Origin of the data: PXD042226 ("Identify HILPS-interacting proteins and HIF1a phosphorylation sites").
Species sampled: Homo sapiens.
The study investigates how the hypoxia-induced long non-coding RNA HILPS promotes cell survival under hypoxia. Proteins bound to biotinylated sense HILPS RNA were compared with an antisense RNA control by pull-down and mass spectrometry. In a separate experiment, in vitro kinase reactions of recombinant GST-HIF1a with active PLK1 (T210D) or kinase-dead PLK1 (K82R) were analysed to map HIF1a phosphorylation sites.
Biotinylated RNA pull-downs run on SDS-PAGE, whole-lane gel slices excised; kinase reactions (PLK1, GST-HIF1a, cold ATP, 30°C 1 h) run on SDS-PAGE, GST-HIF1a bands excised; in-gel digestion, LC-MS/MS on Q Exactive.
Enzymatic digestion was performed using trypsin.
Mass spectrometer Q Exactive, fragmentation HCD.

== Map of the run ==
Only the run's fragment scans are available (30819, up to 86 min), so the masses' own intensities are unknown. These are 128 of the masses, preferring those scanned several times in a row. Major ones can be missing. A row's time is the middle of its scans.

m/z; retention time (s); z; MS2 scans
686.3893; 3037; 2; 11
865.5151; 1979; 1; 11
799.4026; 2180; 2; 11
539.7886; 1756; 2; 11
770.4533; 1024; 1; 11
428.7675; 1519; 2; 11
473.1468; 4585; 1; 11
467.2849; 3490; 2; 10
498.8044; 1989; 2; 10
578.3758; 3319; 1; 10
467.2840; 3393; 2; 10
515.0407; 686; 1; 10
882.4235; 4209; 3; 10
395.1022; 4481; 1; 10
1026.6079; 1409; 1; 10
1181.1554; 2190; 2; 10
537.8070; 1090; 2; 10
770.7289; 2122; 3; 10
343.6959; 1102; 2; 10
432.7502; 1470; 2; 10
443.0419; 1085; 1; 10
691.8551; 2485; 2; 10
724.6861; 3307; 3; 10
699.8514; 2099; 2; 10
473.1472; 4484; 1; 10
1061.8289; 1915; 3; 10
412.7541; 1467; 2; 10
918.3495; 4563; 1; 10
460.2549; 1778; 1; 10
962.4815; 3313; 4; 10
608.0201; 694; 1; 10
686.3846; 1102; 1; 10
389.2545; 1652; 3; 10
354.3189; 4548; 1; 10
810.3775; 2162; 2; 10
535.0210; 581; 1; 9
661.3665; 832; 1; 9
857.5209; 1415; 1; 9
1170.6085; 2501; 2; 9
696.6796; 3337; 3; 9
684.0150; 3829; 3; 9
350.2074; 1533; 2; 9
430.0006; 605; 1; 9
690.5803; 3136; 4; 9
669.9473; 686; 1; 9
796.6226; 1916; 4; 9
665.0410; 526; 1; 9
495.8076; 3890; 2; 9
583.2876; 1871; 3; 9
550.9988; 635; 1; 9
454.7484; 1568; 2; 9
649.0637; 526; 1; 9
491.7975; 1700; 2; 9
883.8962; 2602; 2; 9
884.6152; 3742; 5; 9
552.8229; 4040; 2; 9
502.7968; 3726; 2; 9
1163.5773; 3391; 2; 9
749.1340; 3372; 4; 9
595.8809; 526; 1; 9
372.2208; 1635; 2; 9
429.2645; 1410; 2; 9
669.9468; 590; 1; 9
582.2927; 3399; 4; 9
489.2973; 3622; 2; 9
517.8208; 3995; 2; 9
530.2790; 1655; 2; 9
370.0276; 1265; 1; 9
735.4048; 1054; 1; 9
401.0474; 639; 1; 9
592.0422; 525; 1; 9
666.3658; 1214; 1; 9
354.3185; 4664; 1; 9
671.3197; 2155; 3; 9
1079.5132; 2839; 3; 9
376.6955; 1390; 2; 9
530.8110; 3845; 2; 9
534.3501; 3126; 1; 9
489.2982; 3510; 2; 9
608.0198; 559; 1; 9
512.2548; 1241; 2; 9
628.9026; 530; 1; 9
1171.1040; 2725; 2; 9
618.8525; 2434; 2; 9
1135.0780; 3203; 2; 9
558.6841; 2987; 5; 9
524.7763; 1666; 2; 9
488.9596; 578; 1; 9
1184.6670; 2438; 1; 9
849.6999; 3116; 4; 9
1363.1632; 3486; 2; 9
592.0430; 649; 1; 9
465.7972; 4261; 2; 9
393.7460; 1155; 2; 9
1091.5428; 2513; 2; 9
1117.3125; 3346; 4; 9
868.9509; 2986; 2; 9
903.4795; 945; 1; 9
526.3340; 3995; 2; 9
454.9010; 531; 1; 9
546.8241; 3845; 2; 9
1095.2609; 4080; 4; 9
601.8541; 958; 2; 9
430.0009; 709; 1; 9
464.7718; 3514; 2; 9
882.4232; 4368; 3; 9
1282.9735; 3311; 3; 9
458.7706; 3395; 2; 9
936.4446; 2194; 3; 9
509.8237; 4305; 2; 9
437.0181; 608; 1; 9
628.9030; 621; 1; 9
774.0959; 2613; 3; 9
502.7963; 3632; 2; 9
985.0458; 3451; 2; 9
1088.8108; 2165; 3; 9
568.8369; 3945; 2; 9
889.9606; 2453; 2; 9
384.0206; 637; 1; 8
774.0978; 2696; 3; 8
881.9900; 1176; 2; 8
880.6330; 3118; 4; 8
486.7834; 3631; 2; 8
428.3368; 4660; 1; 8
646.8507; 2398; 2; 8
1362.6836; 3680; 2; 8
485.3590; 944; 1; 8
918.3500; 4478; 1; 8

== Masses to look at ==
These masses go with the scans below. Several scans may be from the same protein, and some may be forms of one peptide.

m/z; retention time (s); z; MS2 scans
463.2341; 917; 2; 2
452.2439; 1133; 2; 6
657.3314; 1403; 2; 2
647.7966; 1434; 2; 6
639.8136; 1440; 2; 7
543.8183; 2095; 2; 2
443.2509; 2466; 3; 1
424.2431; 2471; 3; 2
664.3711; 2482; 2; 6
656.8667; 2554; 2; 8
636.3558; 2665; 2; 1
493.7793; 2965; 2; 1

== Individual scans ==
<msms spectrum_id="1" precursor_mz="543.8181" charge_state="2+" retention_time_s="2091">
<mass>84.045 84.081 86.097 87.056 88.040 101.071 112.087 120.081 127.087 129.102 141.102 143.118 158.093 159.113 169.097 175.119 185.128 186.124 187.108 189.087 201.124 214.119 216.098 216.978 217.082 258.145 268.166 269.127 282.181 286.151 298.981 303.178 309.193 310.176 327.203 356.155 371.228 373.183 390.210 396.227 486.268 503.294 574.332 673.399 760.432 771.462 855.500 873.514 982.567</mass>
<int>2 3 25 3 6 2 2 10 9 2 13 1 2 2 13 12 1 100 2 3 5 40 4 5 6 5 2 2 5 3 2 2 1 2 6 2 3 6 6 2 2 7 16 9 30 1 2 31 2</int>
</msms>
What each peak is:
Imm-Q-NH3 84.045
Imm-L/I 86.097
a1 87.056
Imm-Q 101.071
Imm-R-NH3 112.087
y1-NH3 158.093
int(SV-CO) 159.113
int(SV-H2O) 169.097
y1 175.119
int(AL) 185.128
a2 186.124
int(SV) 187.108
int(LS) 201.124
b2 214.119
int(SQ) 216.098
int(SVA) 258.145
y2-NH3 286.151
y2 303.178
b3-H2O 309.193
b3-NH3 310.176
b3 327.203
int(LSVA) 371.228
y3-NH3 373.183
y3 390.210
b4-H2O 396.227
y4-NH3 486.268
y4 503.294
y5 574.332
y6 673.399
y7 760.432
y8-H2O 855.500
y8 873.514
Sequence: NVLSVALSQR
Reliability: confident
From: Hypoxia-inducible factor 1-alpha (HIF1A, Q16665)

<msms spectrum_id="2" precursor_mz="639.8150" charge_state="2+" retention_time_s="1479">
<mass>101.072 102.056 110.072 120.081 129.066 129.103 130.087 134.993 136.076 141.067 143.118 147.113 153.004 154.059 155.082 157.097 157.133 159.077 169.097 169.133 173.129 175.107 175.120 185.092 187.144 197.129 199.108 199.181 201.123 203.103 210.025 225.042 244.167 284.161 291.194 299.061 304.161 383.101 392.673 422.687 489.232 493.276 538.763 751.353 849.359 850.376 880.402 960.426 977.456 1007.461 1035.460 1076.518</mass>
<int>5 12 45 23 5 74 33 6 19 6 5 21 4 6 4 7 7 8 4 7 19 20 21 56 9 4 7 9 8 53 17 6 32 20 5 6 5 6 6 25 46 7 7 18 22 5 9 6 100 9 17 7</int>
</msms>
What each peak is:
Imm-E 102.056
y1-H2O 129.103
y1-NH3 130.087
y1 147.113
int(VP-CO) 169.133
int(TV-CO) 173.129
a2 175.107
b2-H2O 185.092
int(VP) 197.129
int(TV) 201.123
b2 203.103
y2 244.167
b3-H2O 284.161
y8²⁺ 489.232
y9²⁺ 538.763
y6 751.353
y7 880.402
y8-NH3 960.426
y8 977.456
a9 1007.461
b9 1035.460
y9 1076.518
Sequence: TTVPEEELNPK with a sodium ion in place of a proton (+21.982 Da); the site is not settled
Reliability: fairly confident
From: Hypoxia-inducible factor 1-alpha (HIF1A, Q16665)

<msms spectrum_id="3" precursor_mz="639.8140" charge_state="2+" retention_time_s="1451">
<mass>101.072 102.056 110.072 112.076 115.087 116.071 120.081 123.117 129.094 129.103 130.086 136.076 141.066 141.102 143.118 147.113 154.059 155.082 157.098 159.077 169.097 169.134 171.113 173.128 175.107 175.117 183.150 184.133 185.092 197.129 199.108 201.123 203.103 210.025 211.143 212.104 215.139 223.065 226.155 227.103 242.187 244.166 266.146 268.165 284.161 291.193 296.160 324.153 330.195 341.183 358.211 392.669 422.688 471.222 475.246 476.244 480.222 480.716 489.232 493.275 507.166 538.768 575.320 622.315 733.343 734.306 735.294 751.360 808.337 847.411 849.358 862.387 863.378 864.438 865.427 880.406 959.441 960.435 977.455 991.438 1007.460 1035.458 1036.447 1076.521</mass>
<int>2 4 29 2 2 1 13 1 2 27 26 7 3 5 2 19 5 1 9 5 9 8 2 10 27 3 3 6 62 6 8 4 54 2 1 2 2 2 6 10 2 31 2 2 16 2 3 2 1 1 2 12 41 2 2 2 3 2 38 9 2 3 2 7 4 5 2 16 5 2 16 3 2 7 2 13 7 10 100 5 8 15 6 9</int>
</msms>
The same precursor as scan 2 and at about the same time. A modification may sit on another residue here, which would move the fragments between the two sites. Shared peaks include that scan's y1, y2, y6, y7, y8, y8²⁺, y9 and y9²⁺.
What each peak is:
Imm-E 102.056
y1-H2O 129.103
y1-NH3 130.086
y1 147.113
int(VP-CO) 169.134
int(TV-CO) 173.128
a2 175.107
b2-H2O 185.092
int(VP) 197.129
int(PE-CO) 199.108
int(TV) 201.123
b2 203.103
int(NP) 212.104
y2-H2O 226.155
int(PE) 227.103
y2 244.166
b3-H2O 284.161
y3-NH3 341.183
y3 358.211
y8-H2O²⁺ 480.222
y8-NH3²⁺ 480.716
y8²⁺ 489.232
y9²⁺ 538.768
y5 622.315
y6-H2O 733.343
y6 751.360
b7 808.337
y7-H2O 862.387
y7-NH3 863.378
y7 880.406
y8-H2O 959.441
y8-NH3 960.435
y8 977.455
a9 1007.460
b9 1035.458
y9 1076.521
Sequence: TTVPEEELNPK with a sodium ion in place of a proton (+21.982 Da); the site is not settled
Reliability: fairly confident
From: Hypoxia-inducible factor 1-alpha (HIF1A, Q16665)

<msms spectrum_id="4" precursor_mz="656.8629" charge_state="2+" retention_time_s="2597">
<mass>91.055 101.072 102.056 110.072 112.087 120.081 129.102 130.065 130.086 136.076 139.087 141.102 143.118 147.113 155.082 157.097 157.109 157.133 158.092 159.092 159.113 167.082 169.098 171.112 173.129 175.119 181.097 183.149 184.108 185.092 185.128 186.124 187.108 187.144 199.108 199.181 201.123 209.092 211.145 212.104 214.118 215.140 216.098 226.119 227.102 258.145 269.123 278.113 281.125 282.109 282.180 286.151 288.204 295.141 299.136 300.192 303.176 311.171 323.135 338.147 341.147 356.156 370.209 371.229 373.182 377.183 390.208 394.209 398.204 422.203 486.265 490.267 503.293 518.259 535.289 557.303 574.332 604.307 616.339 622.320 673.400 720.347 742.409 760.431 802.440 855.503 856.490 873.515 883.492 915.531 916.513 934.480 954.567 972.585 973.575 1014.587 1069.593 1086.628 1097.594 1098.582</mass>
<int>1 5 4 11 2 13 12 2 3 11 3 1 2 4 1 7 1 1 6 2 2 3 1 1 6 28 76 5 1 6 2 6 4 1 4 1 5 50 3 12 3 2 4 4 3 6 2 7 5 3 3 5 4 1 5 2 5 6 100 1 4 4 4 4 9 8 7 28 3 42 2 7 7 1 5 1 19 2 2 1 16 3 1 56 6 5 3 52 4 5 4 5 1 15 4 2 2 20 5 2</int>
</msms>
Compared with scan 1, the neutral mass is about 226.09 Da heavier. The peaks in common include scan 1's y1, y2, y3, y4, y5, y6, y7 and y8.
What each peak is:
Imm-Q 101.072
a1 102.056
Imm-R-NH3 112.087
int(VA-CO) 143.118
y1-H2O 157.109
int(AL-CO) 157.133
y1-NH3 158.092
int(SV-CO) 159.113
int(SV-H2O) 169.098
int(VA) 171.112
int(LS-CO) 173.129
y1 175.119
int(PN-CO) 184.108
int(AL) 185.128
int(NV-CO) 186.124
int(SV) 187.108
a2 199.108
int(LS) 201.123
b2-H2O 209.092
int(PN) 212.104
int(NV) 214.118
int(SQ) 216.098
b2 227.102
int(SVA) 258.145
int(VLS-H2O) 282.180
y2-NH3 286.151
int(VLS) 300.192
y2 303.176
int(PNV) 311.171
b3-H2O 323.135
b3 341.147
int(LSVA) 371.229
y3-NH3 373.182
y3 390.208
b4-H2O 422.203
y4-NH3 486.265
y4 503.293
b5-H2O 535.289
y5-NH3 557.303
y5 574.332
b6-H2O 622.320
y6 673.400
y7 760.431
y8-H2O 855.503
y8-NH3 856.490
y8 873.515
y9-H2O 954.567
y9 972.585
y10-NH3 1069.593
y10 1086.628
Sequence: [Acetyl]-SPNVLSVALSQR
Reliability: fairly confident
From: Hypoxia-inducible factor 1-alpha (HIF1A, Q16665)

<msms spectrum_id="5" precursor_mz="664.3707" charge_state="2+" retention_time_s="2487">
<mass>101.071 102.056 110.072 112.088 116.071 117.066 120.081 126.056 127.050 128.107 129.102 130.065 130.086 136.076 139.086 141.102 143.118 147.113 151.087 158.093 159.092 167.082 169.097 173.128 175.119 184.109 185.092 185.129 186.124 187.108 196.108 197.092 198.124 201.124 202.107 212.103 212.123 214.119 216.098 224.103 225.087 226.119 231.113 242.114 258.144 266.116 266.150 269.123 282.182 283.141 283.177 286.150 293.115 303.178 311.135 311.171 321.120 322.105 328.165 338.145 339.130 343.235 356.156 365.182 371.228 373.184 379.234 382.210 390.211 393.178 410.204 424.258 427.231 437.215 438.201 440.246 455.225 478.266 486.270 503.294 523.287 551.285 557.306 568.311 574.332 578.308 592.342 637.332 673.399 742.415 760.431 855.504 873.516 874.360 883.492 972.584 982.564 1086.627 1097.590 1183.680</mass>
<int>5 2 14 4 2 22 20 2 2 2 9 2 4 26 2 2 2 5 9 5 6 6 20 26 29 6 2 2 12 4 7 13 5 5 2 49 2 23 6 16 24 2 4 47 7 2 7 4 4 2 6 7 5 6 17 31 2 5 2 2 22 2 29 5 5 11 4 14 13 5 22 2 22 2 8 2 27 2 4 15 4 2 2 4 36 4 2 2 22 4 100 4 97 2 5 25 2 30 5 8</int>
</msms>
Compared with scan 4, this peptide measures about 15.02 Da heavier. Shared peaks include that scan's y3, y4, y5, y6, y7, y8, y9 and y10. Moved by the same mass: scan 4's b2 to 242.114, b3 to 356.156.
What each peak is:
Imm-Q 101.071
Imm-R-NH3 112.088
a1 117.066
y1-NH3 158.093
int(SV-H2O) 169.097
int(LS-CO) 173.128
y1 175.119
int(PN-CO) 184.109
int(AL) 185.129
int(SV) 187.108
int(LS) 201.124
int(PN) 212.103
a2 214.119
int(SQ) 216.098
b2-H2O 224.103
b2 242.114
int(SVA) 258.144
y2-NH3 286.150
y2 303.178
int(PNV) 311.171
a3 328.165
b3-H2O 338.145
b3-NH3 339.130
b3 356.156
int(LSVA) 371.228
y3-NH3 373.184
y3 390.211
int(PNVL) 424.258
a4 427.231
b4-H2O 437.215
b4-NH3 438.201
b4 455.225
y4-NH3 486.270
y4 503.294
b5-NH3 551.285
y5-NH3 557.306
b5 568.311
y5 574.332
y11²⁺ 592.342
b6-H2O 637.332
y6 673.399
y7-H2O 742.415
y7 760.431
y8-H2O 855.504
y8 873.516
y9 972.584
y10 1086.627
y11 1183.680
Sequence: [Carbamidomethyl]-SPNVLSVALSQR
Reliability: leaning
From: Hypoxia-inducible factor 1-alpha (HIF1A, Q16665), if the peptide is right

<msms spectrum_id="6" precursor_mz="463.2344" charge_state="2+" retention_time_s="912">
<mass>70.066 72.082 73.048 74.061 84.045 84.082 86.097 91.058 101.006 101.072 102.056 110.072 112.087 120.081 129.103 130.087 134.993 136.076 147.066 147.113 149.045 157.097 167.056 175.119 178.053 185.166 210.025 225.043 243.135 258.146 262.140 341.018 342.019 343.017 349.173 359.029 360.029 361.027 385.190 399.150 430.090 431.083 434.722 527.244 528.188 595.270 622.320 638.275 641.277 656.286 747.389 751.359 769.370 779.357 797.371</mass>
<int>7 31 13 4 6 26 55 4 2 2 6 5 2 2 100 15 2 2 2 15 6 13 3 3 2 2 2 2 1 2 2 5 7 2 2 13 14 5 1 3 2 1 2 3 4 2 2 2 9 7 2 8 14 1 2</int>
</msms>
What each peak is:
Imm-V 72.082
Imm-T 74.061
Imm-E-H2O 84.045
Imm-K-NH3 84.082
Imm-L/I 86.097
Imm-Q 101.072
Imm-E 102.056
a2 129.103
y1-NH3 130.087
y1 147.113
b2 157.097
y2-H2O 258.146
y6²⁺ 385.190
y7²⁺ 434.722
y5-H2O 638.275
y5 656.286
y6-H2O 751.359
y6 769.370
b7 779.357
Sequence: GVIEQTEK plus a sodium ion in place of a proton (+21.982 Da), site not determined
Reliability: fairly confident
From: Hypoxia-inducible factor 1-alpha (HIF1A, Q16665)

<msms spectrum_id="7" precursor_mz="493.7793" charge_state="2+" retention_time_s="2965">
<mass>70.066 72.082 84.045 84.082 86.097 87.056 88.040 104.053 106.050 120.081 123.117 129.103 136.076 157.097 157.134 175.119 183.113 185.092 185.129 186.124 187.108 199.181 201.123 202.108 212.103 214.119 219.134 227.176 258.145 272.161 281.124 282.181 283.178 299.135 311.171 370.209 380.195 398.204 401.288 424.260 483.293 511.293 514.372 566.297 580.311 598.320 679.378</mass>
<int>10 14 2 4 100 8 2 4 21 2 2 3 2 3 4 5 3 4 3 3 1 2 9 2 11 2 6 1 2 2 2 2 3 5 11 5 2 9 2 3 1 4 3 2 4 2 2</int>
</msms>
What each peak is:
Imm-P 70.066
Imm-V 72.082
Imm-L/I 86.097
Imm-N 87.056
y1-H2O 88.040
y1 106.050
a2 157.097
int(AL-CO) 157.134
b2 185.092
int(AL) 185.129
int(NV-CO) 186.124
int(SV) 187.108
y2-H2O 201.123
int(PN) 212.103
int(NV) 214.119
y2 219.134
int(SVA) 258.145
y3-H2O 272.161
b3-H2O 281.124
b3 299.135
int(PNV) 311.171
a4 370.209
b4-H2O 380.195
b4 398.204
a5 483.293
b5 511.293
b6-H2O 580.311
b6 598.320
b7-H2O 679.378
Sequence: SPNVLSVALS
Reliability: confident
From: Hypoxia-inducible factor 1-alpha (HIF1A, Q16665)

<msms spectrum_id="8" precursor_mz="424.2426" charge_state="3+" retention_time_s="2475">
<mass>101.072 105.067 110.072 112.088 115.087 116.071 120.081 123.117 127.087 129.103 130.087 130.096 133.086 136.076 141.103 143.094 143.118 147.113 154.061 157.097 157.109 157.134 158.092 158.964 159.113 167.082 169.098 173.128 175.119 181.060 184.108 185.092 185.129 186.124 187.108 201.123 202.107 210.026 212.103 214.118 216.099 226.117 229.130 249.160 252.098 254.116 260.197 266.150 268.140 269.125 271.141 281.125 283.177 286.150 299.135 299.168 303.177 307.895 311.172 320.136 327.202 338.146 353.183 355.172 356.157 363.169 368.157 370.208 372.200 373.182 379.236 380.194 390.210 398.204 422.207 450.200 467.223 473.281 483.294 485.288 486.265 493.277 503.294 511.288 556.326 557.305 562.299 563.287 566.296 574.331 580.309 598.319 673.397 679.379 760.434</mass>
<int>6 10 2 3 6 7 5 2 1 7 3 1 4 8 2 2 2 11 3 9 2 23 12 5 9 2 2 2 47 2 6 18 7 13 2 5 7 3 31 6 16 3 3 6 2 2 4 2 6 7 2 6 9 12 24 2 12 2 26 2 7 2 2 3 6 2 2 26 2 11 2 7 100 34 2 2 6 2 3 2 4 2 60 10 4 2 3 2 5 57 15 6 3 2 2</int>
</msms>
Relative to scan 4, this peptide measures about 42.01 Da lighter. Shared peaks include that scan's y1, y2, y3, y4, y5, y6 and y7. Moved by the same mass: scan 4's b2 to 185.092, b3 to 299.135.
What each peak is:
Imm-Q 101.072
Imm-R-NH3 112.088
a2 157.097
y1-H2O 157.109
int(AL-CO) 157.134
y1-NH3 158.092
int(SV-CO) 159.113
b2-H2O 167.082
int(SV-H2O) 169.098
int(LS-CO) 173.128
y1 175.119
int(PN-CO) 184.108
b2 185.092
int(AL) 185.129
int(NV-CO) 186.124
int(SV) 187.108
int(LS) 201.123
int(PN) 212.103
int(NV) 214.118
int(SQ) 216.099
a3 271.141
b3-H2O 281.125
y2-NH3 286.150
b3 299.135
y2 303.177
int(PNV) 311.172
int(NVL) 327.202
a4 370.208
y3-H2O 372.200
y3-NH3 373.182
b4-H2O 380.194
y3 390.210
b4 398.204
a5 483.294
y4-H2O 485.288
y4-NH3 486.265
b5-H2O 493.277
y4 503.294
b5 511.288
y5-H2O 556.326
y5-NH3 557.305
y5 574.331
b6-H2O 580.309
b6 598.319
y6 673.397
b7-H2O 679.379
y7 760.434
Sequence: SPNVLSVALSQR
Reliability: confident
From: Hypoxia-inducible factor 1-alpha (HIF1A, Q16665)

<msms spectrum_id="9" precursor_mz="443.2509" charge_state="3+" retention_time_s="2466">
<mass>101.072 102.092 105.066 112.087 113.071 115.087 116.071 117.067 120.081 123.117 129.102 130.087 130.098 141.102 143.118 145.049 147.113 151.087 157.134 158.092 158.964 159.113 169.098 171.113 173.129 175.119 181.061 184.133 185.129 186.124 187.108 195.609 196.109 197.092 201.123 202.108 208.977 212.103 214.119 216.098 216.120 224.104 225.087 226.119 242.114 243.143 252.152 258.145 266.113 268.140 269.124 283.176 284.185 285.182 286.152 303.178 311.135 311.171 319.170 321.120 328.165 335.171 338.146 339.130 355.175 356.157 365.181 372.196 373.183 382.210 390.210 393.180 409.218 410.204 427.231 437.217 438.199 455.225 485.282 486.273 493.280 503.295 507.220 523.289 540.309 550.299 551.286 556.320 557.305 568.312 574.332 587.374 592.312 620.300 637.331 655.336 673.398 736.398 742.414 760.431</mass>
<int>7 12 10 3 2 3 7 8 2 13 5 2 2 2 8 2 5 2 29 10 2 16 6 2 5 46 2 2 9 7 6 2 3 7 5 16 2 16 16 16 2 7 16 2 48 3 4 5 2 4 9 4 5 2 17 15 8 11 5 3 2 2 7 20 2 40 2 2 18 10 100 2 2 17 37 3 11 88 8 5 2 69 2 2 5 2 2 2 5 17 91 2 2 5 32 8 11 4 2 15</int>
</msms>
Against scan 8, the neutral mass is about 57.02 Da heavier. Shared peaks include that scan's y1, y2, y3, y4, y5, y6 and y7. Moved by the same mass: scan 8's b2 to 242.114, b3 to 356.157, b4 to 455.225, b5 to 568.312, b6 to 655.336.
What each peak is:
Imm-Q 101.072
Imm-R-NH3 112.087
a1 117.067
int(VA-CO) 143.118
int(AL-CO) 157.134
y1-NH3 158.092
int(SV-CO) 159.113
int(SV-H2O) 169.098
int(VA) 171.113
int(LS-CO) 173.129
y1 175.119
int(AL) 185.129
int(SV) 187.108
y3²⁺ 195.609
int(LS) 201.123
int(PN) 212.103
a2 214.119
int(SQ) 216.098
b2-H2O 224.104
b2 242.114
y4-H2O²⁺ 243.143
y4²⁺ 252.152
int(SVA) 258.145
y2-NH3 286.152
y2 303.178
int(PNV) 311.171
a3 328.165
b3-H2O 338.146
b3-NH3 339.130
b3 356.157
y3-H2O 372.196
y3-NH3 373.183
y3 390.210
a4 427.231
b4-H2O 437.217
b4-NH3 438.199
b4 455.225
y4-H2O 485.282
y4 503.295
b5-H2O 550.299
b5-NH3 551.286
y5-H2O 556.320
y5-NH3 557.305
b5 568.312
y5 574.332
b6-H2O 637.331
b6 655.336
y6 673.398
b7-H2O 736.398
y7-H2O 742.414
y7 760.431
Sequence: [Carbamidomethyl]-SPNVLSVALSQR
Reliability: leaning
From: Hypoxia-inducible factor 1-alpha (HIF1A, Q16665), if the peptide is right

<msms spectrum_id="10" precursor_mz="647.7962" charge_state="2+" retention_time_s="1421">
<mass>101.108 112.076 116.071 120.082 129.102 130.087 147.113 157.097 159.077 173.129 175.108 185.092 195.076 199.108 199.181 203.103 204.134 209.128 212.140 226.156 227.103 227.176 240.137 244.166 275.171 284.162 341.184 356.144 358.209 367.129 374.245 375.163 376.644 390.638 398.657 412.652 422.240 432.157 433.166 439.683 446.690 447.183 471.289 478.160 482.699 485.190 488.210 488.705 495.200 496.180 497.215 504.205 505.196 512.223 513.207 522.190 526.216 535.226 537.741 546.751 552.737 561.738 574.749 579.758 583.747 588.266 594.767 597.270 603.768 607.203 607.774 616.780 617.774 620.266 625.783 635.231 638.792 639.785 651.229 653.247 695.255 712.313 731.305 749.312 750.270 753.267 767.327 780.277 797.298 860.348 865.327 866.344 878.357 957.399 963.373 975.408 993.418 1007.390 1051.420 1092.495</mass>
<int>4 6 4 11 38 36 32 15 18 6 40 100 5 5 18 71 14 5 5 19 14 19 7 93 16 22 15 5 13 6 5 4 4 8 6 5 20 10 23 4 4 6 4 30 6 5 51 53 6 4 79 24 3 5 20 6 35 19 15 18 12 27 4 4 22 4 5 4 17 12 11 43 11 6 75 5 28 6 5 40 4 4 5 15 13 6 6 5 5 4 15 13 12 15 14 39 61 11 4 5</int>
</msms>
Against scan 2, the neutral mass is about 15.96 Da heavier. Recurring here: scan 2's b2, y1 and y2. Moved by the same mass, divided by the ion's charge: that scan's b9 to 1051.420, y6 to 767.327, y8 to 993.418, y8²⁺ to 497.215, y9 to 1092.495.
What each peak is:
Imm-K 101.108
y1-H2O 129.102
y1-NH3 130.087
y1 147.113
a2 175.108
b2-H2O 185.092
int(PE-CO) 199.108
b2 203.103
y2-H2O 226.156
int(PE) 227.103
y2 244.166
b3-H2O 284.162
y3-NH3 341.184
y3 358.209
y6-H2O²⁺ 375.163
y7-H2O²⁺ 439.683
y4 471.289
y8-H2O²⁺ 488.210
y8-NH3²⁺ 488.705
y8²⁺ 497.215
y9-H2O²⁺ 537.741
y9²⁺ 546.751
y10-H2O²⁺ 588.266
y10²⁺ 597.270
p-H2O²⁺ 638.792
b6 695.255
y6-H2O 749.312
y6 767.327
y7-H2O 878.357
y8-H2O 975.408
y8 993.418
b9 1051.420
y9 1092.495
Sequence: TTVPEEELNPK, carrying a calcium ion in place of two protons (+37.947 Da) at an undetermined site
Reliability: fairly confident
From: Hypoxia-inducible factor 1-alpha (HIF1A, Q16665)

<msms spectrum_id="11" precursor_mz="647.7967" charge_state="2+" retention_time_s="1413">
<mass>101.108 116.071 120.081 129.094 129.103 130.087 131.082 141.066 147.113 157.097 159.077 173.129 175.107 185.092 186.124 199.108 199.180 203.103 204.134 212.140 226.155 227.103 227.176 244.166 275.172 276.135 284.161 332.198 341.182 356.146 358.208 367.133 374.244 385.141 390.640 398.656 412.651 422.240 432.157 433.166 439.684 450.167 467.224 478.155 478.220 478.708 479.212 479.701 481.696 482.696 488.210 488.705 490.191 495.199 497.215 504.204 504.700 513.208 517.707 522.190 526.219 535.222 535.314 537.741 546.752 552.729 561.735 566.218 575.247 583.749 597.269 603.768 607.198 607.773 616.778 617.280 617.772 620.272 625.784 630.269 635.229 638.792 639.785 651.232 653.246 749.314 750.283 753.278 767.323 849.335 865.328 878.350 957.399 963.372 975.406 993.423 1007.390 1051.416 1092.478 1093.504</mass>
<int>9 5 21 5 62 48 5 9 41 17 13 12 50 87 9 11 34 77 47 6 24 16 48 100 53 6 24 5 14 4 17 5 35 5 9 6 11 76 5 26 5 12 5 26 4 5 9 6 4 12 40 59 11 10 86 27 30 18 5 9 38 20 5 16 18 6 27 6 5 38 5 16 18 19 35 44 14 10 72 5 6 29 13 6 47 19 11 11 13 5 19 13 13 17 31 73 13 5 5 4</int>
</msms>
The same precursor as scan 10 and at about the same time. Recurring here: that scan's y2, y3, y6, y8, y8²⁺, y9, y9²⁺ and y10²⁺.
What each peak is:
Imm-K 101.108
y1-H2O 129.103
y1-NH3 130.087
y1 147.113
a2 175.107
b2-H2O 185.092
b2 203.103
y2-H2O 226.155
y2 244.166
b3-H2O 284.161
y3-NH3 341.182
y3 358.208
y7-H2O²⁺ 439.684
y8-H2O²⁺ 488.210
y8-NH3²⁺ 488.705
y8²⁺ 497.215
y9-H2O²⁺ 537.741
y9²⁺ 546.752
y10²⁺ 597.269
p-H2O²⁺ 638.792
y6-H2O 749.314
y6 767.323
y7-H2O 878.350
y8-H2O 975.406
y8 993.423
b9 1051.416
y9 1092.478
Sequence: TTVPEEELNPK plus a calcium ion in place of two protons (+37.947 Da), site not determined
Reliability: fairly confident
From: Hypoxia-inducible factor 1-alpha (HIF1A, Q16665)

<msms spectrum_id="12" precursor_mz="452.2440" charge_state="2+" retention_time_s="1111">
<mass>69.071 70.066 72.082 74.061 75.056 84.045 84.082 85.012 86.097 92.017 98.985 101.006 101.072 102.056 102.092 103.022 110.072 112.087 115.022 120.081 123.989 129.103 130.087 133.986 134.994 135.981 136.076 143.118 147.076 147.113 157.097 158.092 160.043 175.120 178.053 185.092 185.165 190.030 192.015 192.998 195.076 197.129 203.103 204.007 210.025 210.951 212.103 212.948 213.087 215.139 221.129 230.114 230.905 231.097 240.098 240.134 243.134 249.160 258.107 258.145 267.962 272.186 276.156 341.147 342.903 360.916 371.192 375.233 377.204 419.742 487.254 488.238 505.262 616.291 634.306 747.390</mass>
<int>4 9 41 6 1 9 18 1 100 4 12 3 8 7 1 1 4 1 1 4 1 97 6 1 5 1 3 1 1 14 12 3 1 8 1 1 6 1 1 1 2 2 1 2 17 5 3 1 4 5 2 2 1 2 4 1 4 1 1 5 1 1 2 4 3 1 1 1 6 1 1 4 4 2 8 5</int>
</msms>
Against scan 6, the neutral mass is about 21.98 Da lighter. The peaks in common include scan 6's b2 and y1. Shifted by that mass: scan 6's y5 to 634.306, y6 to 747.390.
What each peak is:
Imm-V 72.082
Imm-T 74.061
Imm-E-H2O 84.045
Imm-K-NH3 84.082
Imm-L/I 86.097
Imm-Q 101.072
Imm-E 102.056
a2 129.103
y1-NH3 130.087
y1 147.113
b2 157.097
int(TE-CO) 203.103
int(QT-H2O) 212.103
int(TE-H2O) 213.087
int(IE-CO) 215.139
int(QT) 230.114
int(TE) 231.097
int(EQ-H2O) 240.098
int(IE) 243.134
int(EQ) 258.107
y2-H2O 258.145
y2 276.156
int(IEQ) 371.192
y3 377.204
y4-H2O 487.254
y4-NH3 488.238
y4 505.262
y5-H2O 616.291
y5 634.306
y6 747.390
Sequence: GVIEQTEK
Reliability: confident
From: Hypoxia-inducible factor 1-alpha (HIF1A, Q16665)

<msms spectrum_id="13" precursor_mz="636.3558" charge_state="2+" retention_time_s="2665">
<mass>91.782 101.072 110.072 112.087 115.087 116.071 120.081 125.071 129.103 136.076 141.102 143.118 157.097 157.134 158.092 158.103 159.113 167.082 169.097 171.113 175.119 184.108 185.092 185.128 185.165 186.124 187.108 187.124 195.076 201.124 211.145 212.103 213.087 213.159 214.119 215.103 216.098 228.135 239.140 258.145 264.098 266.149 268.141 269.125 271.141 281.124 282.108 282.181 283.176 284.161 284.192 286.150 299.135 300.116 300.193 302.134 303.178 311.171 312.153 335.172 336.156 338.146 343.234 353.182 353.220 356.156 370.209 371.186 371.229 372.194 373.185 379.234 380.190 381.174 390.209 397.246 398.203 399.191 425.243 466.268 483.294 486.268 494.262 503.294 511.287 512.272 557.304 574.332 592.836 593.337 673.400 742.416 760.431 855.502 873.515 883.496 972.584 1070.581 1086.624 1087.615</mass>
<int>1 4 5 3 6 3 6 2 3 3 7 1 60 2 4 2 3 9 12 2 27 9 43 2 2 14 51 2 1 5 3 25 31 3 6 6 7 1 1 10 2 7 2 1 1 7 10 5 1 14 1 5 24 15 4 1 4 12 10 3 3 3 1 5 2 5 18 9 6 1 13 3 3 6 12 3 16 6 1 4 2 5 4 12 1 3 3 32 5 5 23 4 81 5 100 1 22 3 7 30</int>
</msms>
Compared with scan 8, the neutral mass is about 0.99 Da heavier. Recurring here: scan 8's b2, y1, y2, y3, y4, y5, y6 and y7. Shifted by that mass: that scan's b4 to 399.191, b5 to 512.272.
What each peak is:
Imm-Q 101.072
Imm-R-NH3 112.087
int(VA-CO) 143.118
a2 157.097
int(AL-CO) 157.134
y1-NH3 158.092
a2 iso1 158.103
int(SV-CO) 159.113
b2-H2O 167.082
int(SV-H2O) 169.097
int(VA) 171.113
y1 175.119
b2 185.092
int(AL) 185.128
int(VL-CO) 185.165
int(SV) 187.108
int(LS) 201.124
int(PN[Deamidated]) 213.087
int(VL) 213.159
int(N[Deamidated]V) 215.103
int(SQ) 216.098
int(SVA) 258.145
b3-H2O 282.108
int(VLS-H2O) 282.181
y2-NH3 286.150
b3 300.116
int(VLS) 300.193
y2 303.178
int(PN[Deamidated]V) 312.153
int(LSVA) 371.229
y3-NH3 373.185
b4-H2O 381.174
y3 390.209
b4 399.191
int(PN[Deamidated]VL) 425.243
y4-NH3 486.268
b5-H2O 494.262
y4 503.294
b5 512.272
y5-NH3 557.304
y5 574.332
y11²⁺ 592.836
y11²⁺ iso1 593.337
y6 673.400
y7-H2O 742.416
y7 760.431
y8-H2O 855.502
y8 873.515
y9 972.584
y10-NH3 1070.581
y10 1087.615
Sequence: SPN[Deamidated]VLSVALSQR
Reliability: leaning
Competing matches: SPNVLSVALSQR with an M+1 precursor, doubtful
Either deamidation, or the instrument picked a heavier isotope.
From: Hypoxia-inducible factor 1-alpha (HIF1A, Q16665)

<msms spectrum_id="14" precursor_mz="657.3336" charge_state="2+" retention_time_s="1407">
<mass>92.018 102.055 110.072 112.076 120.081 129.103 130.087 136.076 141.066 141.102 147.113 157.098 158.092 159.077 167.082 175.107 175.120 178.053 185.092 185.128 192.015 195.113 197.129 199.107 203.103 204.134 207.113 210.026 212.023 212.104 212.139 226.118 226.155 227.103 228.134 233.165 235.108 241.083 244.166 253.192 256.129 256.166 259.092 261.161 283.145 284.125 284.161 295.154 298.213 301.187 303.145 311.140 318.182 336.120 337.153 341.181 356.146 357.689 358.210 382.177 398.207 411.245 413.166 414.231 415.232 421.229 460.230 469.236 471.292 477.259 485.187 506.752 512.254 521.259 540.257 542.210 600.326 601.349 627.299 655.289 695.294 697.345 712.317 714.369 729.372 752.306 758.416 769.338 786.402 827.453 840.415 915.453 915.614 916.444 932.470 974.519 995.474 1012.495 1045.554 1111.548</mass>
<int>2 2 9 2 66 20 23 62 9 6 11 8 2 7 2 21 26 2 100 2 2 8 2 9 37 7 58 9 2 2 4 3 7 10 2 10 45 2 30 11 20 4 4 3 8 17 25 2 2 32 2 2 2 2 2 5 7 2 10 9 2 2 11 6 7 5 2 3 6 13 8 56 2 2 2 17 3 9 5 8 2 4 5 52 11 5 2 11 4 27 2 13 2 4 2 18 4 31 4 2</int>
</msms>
What each peak is:
Imm-E 102.055
y1-H2O 129.103
y1-NH3 130.087
y1 147.113
a2 175.107
b2-H2O 185.092
b2 203.103
y2-H2O 226.155
y2 244.166
b3-H2O 284.161
y3-NH3 341.181
y3 358.210
int(PEE[Carbamidomethyl]) 413.166
y4 471.292
y8²⁺ 506.752
int(PEE[Carbamidomethyl]E) 542.210
int(PEE[Carbamidomethyl]EL) 655.289
int(PEE[Carbamidomethyl]ELN) 769.338
y6 786.402
y7 915.453
y8-NH3 995.474
y8 1012.495
Sequence: TTVPEE[Carbamidomethyl]ELNPK
Reliability: tentative
Competing matches: TTVPE[Carbamidomethyl]EELNPK, doubtful; TTVPEEE[Carbamidomethyl]LNPK, doubtful
These differ only in where the modification sits.
From: Hypoxia-inducible factor 1-alpha (HIF1A, Q16665), if the peptide is right

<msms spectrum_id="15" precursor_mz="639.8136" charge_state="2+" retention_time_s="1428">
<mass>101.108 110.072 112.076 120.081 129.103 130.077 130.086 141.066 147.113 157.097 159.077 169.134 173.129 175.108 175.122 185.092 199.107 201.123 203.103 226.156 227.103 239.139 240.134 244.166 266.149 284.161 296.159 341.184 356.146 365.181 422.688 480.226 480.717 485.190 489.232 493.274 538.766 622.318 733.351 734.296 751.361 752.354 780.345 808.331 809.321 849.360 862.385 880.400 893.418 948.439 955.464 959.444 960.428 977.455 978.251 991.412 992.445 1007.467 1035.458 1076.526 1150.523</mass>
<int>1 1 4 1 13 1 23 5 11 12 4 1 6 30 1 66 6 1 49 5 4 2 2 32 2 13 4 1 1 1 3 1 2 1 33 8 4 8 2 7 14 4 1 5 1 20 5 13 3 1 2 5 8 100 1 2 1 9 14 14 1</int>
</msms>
Same precursor as scan 3 and at about the same time. The peaks in common include that scan's y2, y5, y6, y7, y8, y8²⁺, y9 and y9²⁺.
What each peak is:
Imm-K 101.108
y1-H2O 129.103
y1-NH3 130.086
y1 147.113
int(TV-CO) 173.129
a2 175.108
b2-H2O 185.092
int(PE-CO) 199.107
int(TV) 201.123
b2 203.103
y2-H2O 226.156
int(PE) 227.103
y2 244.166
b3-H2O 284.161
y3-NH3 341.184
int(PEE) 356.146
y8-H2O²⁺ 480.226
y8-NH3²⁺ 480.717
y8²⁺ 489.232
y9²⁺ 538.766
y5 622.318
y6-H2O 733.351
int(PEEE[Cation:Na]LN) 734.296
y6 751.361
a7 780.345
b7 808.331
y7-H2O 862.385
y7 880.400
y8-H2O 959.444
y8-NH3 960.428
y8 977.455
a9 1007.467
b9 1035.458
y9 1076.526
Sequence: TTVPEEELNPK with a sodium ion in place of a proton (+21.982 Da); the site is not settled
Reliability: fairly confident
From: Hypoxia-inducible factor 1-alpha (HIF1A, Q16665)

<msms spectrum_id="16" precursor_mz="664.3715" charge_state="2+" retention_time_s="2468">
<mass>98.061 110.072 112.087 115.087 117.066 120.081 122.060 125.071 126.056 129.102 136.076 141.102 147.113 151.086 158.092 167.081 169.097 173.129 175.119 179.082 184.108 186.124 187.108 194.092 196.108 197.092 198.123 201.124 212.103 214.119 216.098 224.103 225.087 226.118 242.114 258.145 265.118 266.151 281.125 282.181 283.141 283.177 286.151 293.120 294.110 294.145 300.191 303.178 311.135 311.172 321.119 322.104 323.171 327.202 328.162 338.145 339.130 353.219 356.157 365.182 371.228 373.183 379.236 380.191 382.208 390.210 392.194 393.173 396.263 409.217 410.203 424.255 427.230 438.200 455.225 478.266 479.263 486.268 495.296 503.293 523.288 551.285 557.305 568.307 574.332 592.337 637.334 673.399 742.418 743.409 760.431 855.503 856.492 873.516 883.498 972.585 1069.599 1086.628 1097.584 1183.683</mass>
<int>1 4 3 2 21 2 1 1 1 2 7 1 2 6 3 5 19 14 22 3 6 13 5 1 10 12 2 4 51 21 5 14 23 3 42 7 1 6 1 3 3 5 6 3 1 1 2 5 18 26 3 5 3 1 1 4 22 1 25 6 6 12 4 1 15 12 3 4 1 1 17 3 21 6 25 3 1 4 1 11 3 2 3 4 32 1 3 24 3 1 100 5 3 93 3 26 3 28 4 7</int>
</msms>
Against scan 8, this peptide measures about 57.02 Da heavier. The peaks in common include scan 8's y1, y2, y3, y4, y5, y6 and y7. Shifted by that mass: scan 8's b2 to 242.114, b3 to 356.157, b4 to 455.225, b5 to 568.307.
What each peak is:
Imm-R-NH3 112.087
a1 117.066
y1-NH3 158.092
int(SV-H2O) 169.097
int(LS-CO) 173.129
y1 175.119
int(PN-CO) 184.108
int(SV) 187.108
int(LS) 201.124
int(PN) 212.103
a2 214.119
int(SQ) 216.098
b2-H2O 224.103
b2 242.114
int(SVA) 258.145
int(VLS-H2O) 282.181
y2-NH3 286.151
int(VLS) 300.191
y2 303.178
int(PNV) 311.172
int(NVL) 327.202
a3 328.162
b3-H2O 338.145
b3-NH3 339.130
b3 356.157
int(LSVA) 371.228
y3-NH3 373.183
y3 390.210
int(PNVL) 424.255
a4 427.230
b4-NH3 438.200
b4 455.225
y4-NH3 486.268
y4 503.293
b5-NH3 551.285
y5-NH3 557.305
b5 568.307
y5 574.332
b6-H2O 637.334
y6 673.399
y7-H2O 742.418
y7-NH3 743.409
y7 760.431
y8-H2O 855.503
y8-NH3 856.492
y8 873.516
y9 972.585
y10-NH3 1069.599
y10 1086.628
y11 1183.683
Sequence: [Carbamidomethyl]-SPNVLSVALSQR
Reliability: leaning
From: Hypoxia-inducible factor 1-alpha (HIF1A, Q16665), if the peptide is right

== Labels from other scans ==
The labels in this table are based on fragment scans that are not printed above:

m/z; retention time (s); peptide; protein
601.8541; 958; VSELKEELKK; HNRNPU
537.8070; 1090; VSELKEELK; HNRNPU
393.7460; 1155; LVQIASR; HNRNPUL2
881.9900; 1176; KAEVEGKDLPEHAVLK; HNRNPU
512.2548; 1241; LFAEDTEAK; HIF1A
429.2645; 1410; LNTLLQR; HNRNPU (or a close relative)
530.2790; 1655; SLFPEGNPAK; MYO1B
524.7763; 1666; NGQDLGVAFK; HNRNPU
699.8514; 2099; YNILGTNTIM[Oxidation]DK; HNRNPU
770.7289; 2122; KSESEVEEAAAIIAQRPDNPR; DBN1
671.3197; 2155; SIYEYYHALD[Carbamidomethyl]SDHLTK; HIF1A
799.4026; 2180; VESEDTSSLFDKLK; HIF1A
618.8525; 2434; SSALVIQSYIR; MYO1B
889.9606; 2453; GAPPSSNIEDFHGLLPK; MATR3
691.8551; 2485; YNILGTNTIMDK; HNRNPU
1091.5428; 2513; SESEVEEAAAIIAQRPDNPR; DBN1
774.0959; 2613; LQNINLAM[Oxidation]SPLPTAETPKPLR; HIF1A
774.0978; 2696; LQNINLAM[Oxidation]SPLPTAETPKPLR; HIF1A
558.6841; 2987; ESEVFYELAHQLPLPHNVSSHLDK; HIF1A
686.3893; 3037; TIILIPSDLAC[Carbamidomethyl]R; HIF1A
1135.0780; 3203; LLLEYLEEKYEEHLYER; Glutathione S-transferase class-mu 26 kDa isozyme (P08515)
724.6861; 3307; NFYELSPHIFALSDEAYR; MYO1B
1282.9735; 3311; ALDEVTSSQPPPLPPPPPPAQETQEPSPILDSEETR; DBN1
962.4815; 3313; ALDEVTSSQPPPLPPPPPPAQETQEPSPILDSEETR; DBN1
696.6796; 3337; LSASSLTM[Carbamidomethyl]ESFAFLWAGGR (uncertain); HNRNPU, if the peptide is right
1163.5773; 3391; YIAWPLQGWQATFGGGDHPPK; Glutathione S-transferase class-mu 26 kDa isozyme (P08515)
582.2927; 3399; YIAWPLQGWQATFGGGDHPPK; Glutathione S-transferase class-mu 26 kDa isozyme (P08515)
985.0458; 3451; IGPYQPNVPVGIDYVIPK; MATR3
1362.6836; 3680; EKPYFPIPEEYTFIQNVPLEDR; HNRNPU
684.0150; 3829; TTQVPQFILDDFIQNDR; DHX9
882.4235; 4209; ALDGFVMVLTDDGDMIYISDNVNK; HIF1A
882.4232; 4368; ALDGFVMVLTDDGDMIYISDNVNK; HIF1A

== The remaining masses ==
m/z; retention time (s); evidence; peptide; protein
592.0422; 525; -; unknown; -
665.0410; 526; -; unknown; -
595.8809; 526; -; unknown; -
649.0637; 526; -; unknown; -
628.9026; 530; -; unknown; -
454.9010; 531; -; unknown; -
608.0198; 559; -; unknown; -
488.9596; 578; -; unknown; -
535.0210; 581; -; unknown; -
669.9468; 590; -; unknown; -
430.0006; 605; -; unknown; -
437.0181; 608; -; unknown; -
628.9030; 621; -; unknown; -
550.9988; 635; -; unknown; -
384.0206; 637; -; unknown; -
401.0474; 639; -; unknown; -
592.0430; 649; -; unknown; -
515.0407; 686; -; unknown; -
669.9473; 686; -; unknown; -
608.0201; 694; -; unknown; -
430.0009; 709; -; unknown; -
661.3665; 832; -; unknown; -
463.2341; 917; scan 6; GVIEQTEK with a sodium ion in place of a proton (+21.982 Da); the site is not settled; HIF1A
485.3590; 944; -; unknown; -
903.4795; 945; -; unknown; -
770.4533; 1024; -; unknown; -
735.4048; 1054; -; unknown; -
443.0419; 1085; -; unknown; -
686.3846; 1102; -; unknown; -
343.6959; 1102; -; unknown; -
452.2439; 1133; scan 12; GVIEQTEK; HIF1A
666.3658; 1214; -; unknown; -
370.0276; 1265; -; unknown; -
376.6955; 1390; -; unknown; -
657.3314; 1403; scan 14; TTVPEE[Carbamidomethyl]ELNPK (only a guess); HIF1A, if the peptide is right
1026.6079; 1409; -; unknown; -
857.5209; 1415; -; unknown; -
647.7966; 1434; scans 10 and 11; TTVPEEELNPK with a calcium ion in place of two protons (+37.947 Da) (unlocalised); HIF1A
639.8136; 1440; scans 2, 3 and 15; TTVPEEELNPK plus a sodium ion in place of a proton (+21.982 Da), site not determined; HIF1A
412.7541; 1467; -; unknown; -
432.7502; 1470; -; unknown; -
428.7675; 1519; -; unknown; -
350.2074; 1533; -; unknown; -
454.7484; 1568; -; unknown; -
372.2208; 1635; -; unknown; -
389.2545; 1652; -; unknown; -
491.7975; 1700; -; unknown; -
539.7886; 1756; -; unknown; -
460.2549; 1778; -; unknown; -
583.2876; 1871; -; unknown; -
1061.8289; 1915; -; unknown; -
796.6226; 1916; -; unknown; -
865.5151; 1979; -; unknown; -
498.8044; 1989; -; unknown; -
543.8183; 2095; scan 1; NVLSVALSQR; HIF1A
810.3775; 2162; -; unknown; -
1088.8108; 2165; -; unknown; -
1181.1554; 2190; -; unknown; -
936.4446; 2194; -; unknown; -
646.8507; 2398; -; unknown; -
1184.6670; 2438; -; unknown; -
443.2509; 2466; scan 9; [Carbamidomethyl]-SPNVLSVALSQR (uncertain); HIF1A, if the peptide is right
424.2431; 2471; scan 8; SPNVLSVALSQR; HIF1A
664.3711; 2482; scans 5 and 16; [Carbamidomethyl]-SPNVLSVALSQR (uncertain); HIF1A, if the peptide is right
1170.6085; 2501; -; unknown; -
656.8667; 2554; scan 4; [Acetyl]-SPNVLSVALSQR; HIF1A
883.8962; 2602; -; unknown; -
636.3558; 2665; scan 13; SPN[Deamidated]VLSVALSQR (uncertain); HIF1A
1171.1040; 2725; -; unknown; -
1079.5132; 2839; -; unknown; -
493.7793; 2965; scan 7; SPNVLSVALS; HIF1A
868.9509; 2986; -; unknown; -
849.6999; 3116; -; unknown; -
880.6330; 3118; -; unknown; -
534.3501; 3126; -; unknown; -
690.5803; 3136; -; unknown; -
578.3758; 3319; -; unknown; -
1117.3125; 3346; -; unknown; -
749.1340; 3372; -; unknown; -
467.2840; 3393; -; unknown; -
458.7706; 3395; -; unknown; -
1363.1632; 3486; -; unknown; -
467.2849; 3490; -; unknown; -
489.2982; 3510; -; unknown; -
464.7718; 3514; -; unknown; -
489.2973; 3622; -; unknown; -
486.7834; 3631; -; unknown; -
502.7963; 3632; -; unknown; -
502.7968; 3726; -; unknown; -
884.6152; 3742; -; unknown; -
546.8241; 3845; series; probably an ethoxylated polymer, in a series with steps of C2H4O; -
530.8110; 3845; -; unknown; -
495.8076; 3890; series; probably an ethoxylated polymer, in a series with steps of C2H4O; -
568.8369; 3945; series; probably an ethoxylated polymer, in a series with steps of C2H4O; -
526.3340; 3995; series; probably an ethoxylated polymer, in a series with steps of C2H4O; -
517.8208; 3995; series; probably an ethoxylated polymer, in a series with steps of C2H4O; -
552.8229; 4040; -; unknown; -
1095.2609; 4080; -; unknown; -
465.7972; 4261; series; probably an ethoxylated polymer, in a series with steps of C2H4O; -
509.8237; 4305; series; probably an ethoxylated polymer, in a series with steps of C2H4O; -
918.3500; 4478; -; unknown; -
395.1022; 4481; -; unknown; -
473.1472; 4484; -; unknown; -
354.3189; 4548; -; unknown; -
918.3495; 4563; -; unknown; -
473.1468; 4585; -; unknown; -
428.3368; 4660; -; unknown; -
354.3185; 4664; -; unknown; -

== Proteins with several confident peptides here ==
- Scans 1, 2, 3, 4, 6, 7, 8, 10, 11, 12, 13 and 15: 5 peptides of Hypoxia-inducible factor 1-alpha (HIF1A, Q16665). These scans cover residues 675-682 and 687-709 of its 826 residues. Scans 5, 9, 14 and 16 may belong here too.